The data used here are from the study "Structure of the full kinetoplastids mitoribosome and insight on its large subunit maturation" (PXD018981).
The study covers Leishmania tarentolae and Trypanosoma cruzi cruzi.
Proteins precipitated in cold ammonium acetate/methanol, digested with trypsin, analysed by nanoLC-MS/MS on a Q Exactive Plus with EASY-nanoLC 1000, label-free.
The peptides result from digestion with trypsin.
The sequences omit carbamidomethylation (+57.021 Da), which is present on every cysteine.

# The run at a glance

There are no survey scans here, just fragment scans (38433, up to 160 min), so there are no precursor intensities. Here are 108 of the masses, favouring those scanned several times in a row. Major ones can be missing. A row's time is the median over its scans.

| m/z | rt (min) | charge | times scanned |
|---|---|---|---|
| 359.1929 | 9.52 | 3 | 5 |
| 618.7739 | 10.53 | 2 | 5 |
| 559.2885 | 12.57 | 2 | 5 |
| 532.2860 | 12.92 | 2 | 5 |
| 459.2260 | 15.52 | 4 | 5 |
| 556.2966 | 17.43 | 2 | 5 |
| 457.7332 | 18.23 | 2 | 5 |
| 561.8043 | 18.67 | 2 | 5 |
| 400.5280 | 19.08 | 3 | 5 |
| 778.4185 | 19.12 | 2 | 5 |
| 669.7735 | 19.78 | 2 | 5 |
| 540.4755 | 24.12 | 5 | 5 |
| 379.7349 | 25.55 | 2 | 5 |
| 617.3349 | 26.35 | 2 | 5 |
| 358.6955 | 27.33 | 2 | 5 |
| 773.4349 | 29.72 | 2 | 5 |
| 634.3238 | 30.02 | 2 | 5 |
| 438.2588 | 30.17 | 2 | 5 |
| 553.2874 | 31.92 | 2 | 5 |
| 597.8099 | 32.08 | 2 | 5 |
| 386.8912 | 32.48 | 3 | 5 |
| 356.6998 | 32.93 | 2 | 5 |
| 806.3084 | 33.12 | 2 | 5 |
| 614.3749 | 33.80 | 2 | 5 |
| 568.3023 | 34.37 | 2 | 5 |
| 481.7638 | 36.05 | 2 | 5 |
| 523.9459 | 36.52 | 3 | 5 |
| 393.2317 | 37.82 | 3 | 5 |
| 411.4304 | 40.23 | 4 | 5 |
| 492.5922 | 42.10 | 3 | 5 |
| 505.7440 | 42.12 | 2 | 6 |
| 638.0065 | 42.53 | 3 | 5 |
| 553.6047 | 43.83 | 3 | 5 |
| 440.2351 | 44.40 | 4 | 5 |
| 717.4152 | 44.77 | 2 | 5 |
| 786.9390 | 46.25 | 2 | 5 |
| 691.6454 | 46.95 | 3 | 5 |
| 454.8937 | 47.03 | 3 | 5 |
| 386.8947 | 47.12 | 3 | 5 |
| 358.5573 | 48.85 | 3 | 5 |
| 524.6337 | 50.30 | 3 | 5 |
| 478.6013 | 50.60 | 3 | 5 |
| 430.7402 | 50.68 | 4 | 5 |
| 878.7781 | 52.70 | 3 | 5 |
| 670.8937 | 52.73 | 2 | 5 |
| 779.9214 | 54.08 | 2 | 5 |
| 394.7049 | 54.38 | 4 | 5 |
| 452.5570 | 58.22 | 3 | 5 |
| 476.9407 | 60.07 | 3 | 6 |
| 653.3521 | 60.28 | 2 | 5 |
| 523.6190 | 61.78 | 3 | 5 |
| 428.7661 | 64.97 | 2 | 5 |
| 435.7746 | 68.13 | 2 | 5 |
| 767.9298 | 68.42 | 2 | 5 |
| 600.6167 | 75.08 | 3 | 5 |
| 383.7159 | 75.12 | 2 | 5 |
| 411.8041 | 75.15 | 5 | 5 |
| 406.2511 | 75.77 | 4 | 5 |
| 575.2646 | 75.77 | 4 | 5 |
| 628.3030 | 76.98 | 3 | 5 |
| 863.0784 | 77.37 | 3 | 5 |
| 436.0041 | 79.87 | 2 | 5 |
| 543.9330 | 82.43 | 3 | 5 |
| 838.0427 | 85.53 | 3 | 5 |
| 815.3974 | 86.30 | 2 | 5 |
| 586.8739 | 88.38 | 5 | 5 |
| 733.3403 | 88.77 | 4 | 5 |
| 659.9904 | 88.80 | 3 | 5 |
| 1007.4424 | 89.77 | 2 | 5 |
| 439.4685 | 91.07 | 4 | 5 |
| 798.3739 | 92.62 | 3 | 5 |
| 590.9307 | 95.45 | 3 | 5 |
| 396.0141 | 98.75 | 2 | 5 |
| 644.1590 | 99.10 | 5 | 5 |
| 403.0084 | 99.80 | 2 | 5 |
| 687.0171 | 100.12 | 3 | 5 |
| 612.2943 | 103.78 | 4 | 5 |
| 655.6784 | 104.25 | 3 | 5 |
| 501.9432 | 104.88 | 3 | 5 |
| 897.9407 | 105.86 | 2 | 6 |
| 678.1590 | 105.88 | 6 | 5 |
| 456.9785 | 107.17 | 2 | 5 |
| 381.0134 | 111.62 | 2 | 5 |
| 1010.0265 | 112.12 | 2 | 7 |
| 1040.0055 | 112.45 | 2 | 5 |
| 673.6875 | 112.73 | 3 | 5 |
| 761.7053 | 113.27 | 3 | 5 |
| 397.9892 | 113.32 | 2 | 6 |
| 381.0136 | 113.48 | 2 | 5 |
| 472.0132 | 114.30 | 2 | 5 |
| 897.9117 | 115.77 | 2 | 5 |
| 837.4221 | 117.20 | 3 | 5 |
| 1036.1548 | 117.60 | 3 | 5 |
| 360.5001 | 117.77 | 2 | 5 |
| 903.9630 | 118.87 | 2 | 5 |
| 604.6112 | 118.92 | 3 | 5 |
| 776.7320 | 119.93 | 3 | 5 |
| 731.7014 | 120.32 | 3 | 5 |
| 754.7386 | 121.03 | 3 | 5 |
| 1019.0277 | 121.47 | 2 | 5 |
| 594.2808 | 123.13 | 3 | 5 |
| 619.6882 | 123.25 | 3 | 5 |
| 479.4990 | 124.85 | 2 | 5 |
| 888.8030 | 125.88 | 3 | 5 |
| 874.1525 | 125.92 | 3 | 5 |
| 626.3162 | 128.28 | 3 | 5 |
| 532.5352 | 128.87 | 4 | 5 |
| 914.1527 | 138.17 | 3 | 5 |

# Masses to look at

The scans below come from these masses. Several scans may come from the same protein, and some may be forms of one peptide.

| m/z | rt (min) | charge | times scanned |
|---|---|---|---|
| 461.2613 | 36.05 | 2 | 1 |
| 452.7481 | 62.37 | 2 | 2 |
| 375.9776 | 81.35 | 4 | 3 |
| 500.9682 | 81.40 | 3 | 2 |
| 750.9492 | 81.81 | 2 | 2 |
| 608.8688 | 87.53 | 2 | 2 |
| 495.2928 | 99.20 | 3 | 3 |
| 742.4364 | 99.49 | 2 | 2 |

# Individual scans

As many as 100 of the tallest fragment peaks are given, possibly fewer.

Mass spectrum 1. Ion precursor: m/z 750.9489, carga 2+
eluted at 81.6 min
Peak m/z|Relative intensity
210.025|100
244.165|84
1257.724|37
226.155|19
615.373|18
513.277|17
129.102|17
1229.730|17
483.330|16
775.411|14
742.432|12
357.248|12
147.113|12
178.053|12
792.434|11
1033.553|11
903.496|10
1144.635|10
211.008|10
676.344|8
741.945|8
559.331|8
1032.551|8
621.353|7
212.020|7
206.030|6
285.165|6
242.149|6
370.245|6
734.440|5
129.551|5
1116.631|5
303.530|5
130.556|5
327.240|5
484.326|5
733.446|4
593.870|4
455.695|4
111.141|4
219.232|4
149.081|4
What each peak is: y1-H2O = 129.102; y1 = 147.113; y2-H2O = 226.155; int(AGL) = 242.149; y2 = 244.165; b2 = 285.165; y3 = 357.248; int(KAGL) = 370.245; b4 = 513.277; b5 = 676.344; precursor-H2O++ = 741.945; precursor-NH3++ = 742.432; b6 = 775.411; b7 = 903.496; b10 = 1144.635; a11 = 1229.730; b11 = 1257.724
Candidates:
  QRLDYVKAGLLPK, 99%
Protein: Uncharacterized protein (LtaPh_3008400, A0A640KT07, Leishmania tarentolae)

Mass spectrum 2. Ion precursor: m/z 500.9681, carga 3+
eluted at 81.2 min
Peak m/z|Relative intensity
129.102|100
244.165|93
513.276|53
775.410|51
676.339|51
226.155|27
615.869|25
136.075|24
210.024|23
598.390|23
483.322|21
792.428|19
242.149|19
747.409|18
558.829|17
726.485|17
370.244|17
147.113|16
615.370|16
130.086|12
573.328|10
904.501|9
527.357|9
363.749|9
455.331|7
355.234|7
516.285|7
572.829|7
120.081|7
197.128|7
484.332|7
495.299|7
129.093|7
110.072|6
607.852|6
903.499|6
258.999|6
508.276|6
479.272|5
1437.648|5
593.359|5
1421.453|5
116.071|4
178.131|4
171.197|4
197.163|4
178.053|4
Same neutral mass as scan 1, at another charge and at about the same time. Shared peaks include that scan's b4, b5, b6, b7, y1 and y2.
What each peak is: y1-H2O = 129.102; y1-NH3 = 130.086; imm. Y = 136.075; y1 = 147.113; y2-H2O = 226.155; int(AGL) = 242.149; y2 = 244.165; y7-NH3++ = 355.234; y7++ = 363.749; int(KAGL) = 370.244; b4 = 513.276; b9++ = 516.285; y5 = 527.357; b10++ = 572.829; b10++ isotope = 573.328; y6 = 598.390; b5 = 676.339; y7 = 726.485; a6 = 747.409; b6 = 775.410; b7 = 903.499
Candidates:
  QRLDYVKAGLLPK, 99%
Protein: Uncharacterized protein (LtaPh_3008400, A0A640KT07, Leishmania tarentolae)

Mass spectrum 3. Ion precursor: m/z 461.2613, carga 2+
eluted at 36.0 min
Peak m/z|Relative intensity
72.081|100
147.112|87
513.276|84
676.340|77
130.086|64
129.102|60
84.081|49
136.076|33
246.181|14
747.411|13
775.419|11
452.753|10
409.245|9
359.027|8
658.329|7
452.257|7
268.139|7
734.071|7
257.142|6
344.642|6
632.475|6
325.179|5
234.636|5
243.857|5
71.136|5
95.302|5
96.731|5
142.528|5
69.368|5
Relative to scan 2, this peptide measures about 579.37 Da lighter. Recurring here: that scan's b4, b5 and y1.
What each peak is: imm. V = 72.081; imm. K-NH3 = 84.081; y1-H2O = 129.102; y1-NH3 = 130.086; imm. Y = 136.076; y1 = 147.112; y2 = 246.181; b4++ = 257.142; b2-NH3 = 268.139; y3 = 409.245; precursor-H2O++ = 452.257; b4 = 513.276; b5-H2O = 658.329; b5 = 676.340
Candidates:
  QRLDYVK, 85%
  none of these, 15%
Protein: Uncharacterized protein (LtaPh_3008400, A0A640KT07, Leishmania tarentolae)

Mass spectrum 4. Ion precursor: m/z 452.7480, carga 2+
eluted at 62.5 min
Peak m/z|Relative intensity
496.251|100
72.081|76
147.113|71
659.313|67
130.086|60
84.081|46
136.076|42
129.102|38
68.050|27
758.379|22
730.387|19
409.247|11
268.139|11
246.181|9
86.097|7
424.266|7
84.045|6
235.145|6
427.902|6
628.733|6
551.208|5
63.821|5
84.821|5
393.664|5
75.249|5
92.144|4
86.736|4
Against scan 3, the neutral mass is about 17.03 Da lighter. Recurring here: scan 3's y1, y2 and y3. Shifted by that mass: that scan's b4 to 496.251, b5 to 659.313.
What each peak is: imm. V = 72.081; a1 = 84.045; imm. K-NH3 = 84.081; imm. L/I = 86.097; y1-H2O = 129.102; y1-NH3 = 130.086; imm. Y = 136.076; y1 = 147.113; y2 = 246.181; b2 = 268.139; y3 = 409.247; b4 = 496.251; b5 = 659.313; a6 = 730.387; b6 = 758.379
Candidates:
  (pyro)-QRLDYVK, 98%
Protein: Uncharacterized protein (LtaPh_3008400, A0A640KT07, Leishmania tarentolae)

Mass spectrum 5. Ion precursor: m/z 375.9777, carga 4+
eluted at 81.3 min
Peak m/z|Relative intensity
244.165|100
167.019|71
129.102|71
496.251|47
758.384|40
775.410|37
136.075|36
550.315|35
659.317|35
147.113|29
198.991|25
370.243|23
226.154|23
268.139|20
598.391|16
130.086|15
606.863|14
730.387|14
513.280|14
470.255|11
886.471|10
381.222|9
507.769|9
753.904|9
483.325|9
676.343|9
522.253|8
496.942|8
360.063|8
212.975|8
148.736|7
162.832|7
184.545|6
Same neutral mass as scan 2, at another charge and at about the same time. Recurring here: scan 2's b4, b5, b6, y1, y2 and y6.
What each peak is: y1-H2O = 129.102; y1-NH3 = 130.086; imm. Y = 136.075; y1 = 147.113; y2-H2O = 226.154; y2 = 244.165; b2-NH3 = 268.139; int(KAGL) = 370.243; b3-NH3 = 381.222; b4-NH3 = 496.251; b9-NH3++ = 507.769; b4 = 513.280; y6 = 598.391; b5-NH3 = 659.317; b5 = 676.343; b6-NH3 = 758.384; b6 = 775.410; b7-NH3 = 886.471
Candidates:
  QRLDYVKAGLLPK, 99%
Protein: Uncharacterized protein (LtaPh_3008400, A0A640KT07, Leishmania tarentolae)

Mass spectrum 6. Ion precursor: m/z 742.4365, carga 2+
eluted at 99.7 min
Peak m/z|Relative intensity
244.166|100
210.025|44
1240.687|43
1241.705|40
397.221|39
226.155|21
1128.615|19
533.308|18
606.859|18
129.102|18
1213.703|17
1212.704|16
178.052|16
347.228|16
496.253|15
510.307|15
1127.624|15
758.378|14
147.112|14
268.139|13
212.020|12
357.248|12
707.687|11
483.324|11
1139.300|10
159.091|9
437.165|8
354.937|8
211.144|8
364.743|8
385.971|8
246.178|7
Against scan 5, the neutral mass is about 17.02 Da lighter. Recurring here: that scan's y1 and y2. Moved by the same mass: that scan's b4 to 496.253, b6 to 758.378.
What each peak is: y1-H2O = 129.102; y1 = 147.112; y2-H2O = 226.155; y2 = 244.166; b2 = 268.139; y3 = 357.248; b4 = 496.253; b6 = 758.378; b10 = 1127.624; a11 = 1212.704; a11 isotope = 1213.703; b11 = 1240.687
Candidates:
  (pyro)-QRLDYVKAGLLPK, 99%
Protein: Uncharacterized protein (LtaPh_3008400, A0A640KT07, Leishmania tarentolae)

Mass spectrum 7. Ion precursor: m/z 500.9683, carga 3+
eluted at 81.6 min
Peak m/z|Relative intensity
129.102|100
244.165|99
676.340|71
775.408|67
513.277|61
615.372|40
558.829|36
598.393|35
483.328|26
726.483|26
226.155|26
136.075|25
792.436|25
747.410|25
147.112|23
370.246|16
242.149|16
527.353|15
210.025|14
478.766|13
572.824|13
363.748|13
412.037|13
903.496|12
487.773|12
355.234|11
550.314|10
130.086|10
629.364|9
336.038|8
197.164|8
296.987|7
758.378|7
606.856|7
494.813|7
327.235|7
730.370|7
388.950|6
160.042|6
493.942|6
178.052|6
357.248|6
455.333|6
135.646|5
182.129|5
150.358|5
Same neutral mass as scan 1, at another charge and at about the same time. Shared peaks include scan 1's b4, b5, b6, b7, y1, y2 and y3.
What each peak is: y1-H2O = 129.102; y1-NH3 = 130.086; imm. Y = 136.075; y1 = 147.112; y2-H2O = 226.155; int(AGL) = 242.149; y2 = 244.165; y7-NH3++ = 355.234; y3 = 357.248; y7++ = 363.748; int(KAGL) = 370.246; b8-H2O++ = 478.766; b8++ = 487.773; y9++ = 494.813; b4 = 513.277; y5 = 527.353; b10++ = 572.824; y6 = 598.393; b11++ = 629.364; b5 = 676.340; y7 = 726.483; a6 = 747.410; b6-NH3 = 758.378; b6 = 775.408; b7 = 903.496
Candidates:
  QRLDYVKAGLLPK, 99%
Protein: Uncharacterized protein (LtaPh_3008400, A0A640KT07, Leishmania tarentolae)

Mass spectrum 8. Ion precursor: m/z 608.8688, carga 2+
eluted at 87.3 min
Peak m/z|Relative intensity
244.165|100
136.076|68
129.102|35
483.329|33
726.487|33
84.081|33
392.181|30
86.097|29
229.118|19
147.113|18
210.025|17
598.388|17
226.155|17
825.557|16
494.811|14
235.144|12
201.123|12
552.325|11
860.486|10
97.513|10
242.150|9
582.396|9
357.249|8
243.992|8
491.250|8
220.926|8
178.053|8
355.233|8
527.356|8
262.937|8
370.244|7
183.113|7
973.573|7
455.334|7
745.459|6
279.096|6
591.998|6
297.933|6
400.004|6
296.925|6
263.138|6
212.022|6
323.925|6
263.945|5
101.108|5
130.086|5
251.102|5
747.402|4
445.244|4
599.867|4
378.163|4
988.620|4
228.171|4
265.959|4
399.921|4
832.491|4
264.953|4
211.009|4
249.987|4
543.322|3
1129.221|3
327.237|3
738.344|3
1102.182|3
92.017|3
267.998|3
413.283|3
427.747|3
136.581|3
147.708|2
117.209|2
Against scan 5, the neutral mass is about 284.16 Da lighter. The peaks in common include that scan's y1, y2 and y6. Shifted by that mass: scan 5's b4 to 229.118 (b2 here), b5 to 392.181 (b3 here), b6 to 491.250 (b4 here).
What each peak is: imm. K-NH3 = 84.081; imm. L/I = 86.097; imm. K = 101.108; y1-H2O = 129.102; y1-NH3 = 130.086; imm. Y = 136.076; y1 = 147.113; a2 = 201.123; y2-H2O = 226.155; int(VK) = 228.171; b2 = 229.118; int(YV-CO) = 235.144; int(AGL) = 242.150; y2 = 244.165; int(DY-CO) = 251.102; int(YV) = 263.138; int(DY) = 279.096; y7-NH3++ = 355.233; y3 = 357.249; int(KAGL) = 370.244; int(DYV) = 378.163; b3 = 392.181; y8++ = 413.283; b4 = 491.250; y9++ = 494.811; y5 = 527.356; y10-H2O++ = 543.322; y10++ = 552.325; y6 = 598.388; precursor-H2O++ = 599.867; y7 = 726.487; b7 = 747.402; y8 = 825.557; a8 = 832.491; b8 = 860.486; b9 = 973.573; y9 = 988.620
Candidates:
  LDYVKAGLLPK, 99%
Protein: Uncharacterized protein (LtaPh_3008400, A0A640KT07, Leishmania tarentolae)

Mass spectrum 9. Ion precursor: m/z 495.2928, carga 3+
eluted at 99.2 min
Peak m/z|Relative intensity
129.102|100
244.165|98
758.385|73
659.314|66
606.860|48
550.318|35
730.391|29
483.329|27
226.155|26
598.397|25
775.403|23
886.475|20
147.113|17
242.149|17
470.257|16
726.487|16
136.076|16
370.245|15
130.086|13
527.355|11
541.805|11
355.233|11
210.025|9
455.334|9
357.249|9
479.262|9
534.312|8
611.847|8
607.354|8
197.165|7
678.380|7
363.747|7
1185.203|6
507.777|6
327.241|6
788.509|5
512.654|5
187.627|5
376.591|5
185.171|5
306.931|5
Same neutral mass as scan 6, in a different charge state and at about the same time. Recurring here: that scan's b6, y1, y2 and y3.
What each peak is: y1-H2O = 129.102; y1-NH3 = 130.086; imm. Y = 136.076; y1 = 147.113; y2-H2O = 226.155; int(AGL) = 242.149; y2 = 244.165; y7-NH3++ = 355.233; y3 = 357.249; y7++ = 363.747; int(KAGL) = 370.245; b8-H2O++ = 470.257; b8++ = 479.262; b9++ = 507.777; y5 = 527.355; y6 = 598.397; b11-H2O++ = 611.847; b5 = 659.314; y7 = 726.487; a6 = 730.391; b6 = 758.385; b7 = 886.475
Candidates:
  (pyro)-QRLDYVKAGLLPK, 99%
Protein: Uncharacterized protein (LtaPh_3008400, A0A640KT07, Leishmania tarentolae)

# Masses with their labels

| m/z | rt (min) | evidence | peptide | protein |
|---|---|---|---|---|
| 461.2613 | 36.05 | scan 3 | QRLDYVK | Uncharacterized protein (A0A640KT07) |
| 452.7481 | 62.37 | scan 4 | (pyro)-QRLDYVK | Uncharacterized protein (A0A640KT07) |
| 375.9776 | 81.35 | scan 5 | QRLDYVKAGLLPK | Uncharacterized protein (A0A640KT07) |
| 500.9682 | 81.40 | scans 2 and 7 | QRLDYVKAGLLPK | Uncharacterized protein (A0A640KT07) |
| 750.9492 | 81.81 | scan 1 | QRLDYVKAGLLPK | Uncharacterized protein (A0A640KT07) |
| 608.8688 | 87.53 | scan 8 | LDYVKAGLLPK | Uncharacterized protein (A0A640KT07) |
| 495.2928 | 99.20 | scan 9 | (pyro)-QRLDYVKAGLLPK | Uncharacterized protein (A0A640KT07) |
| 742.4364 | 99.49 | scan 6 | (pyro)-QRLDYVKAGLLPK | Uncharacterized protein (A0A640KT07) |

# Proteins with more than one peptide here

- Scans 1, 2, 3, 4, 5, 6, 7, 8 and 9: 3 peptides of Uncharacterized protein (LtaPh_3008400, A0A640KT07, Leishmania tarentolae). These scans cover residues 161-173 of its 173 residues.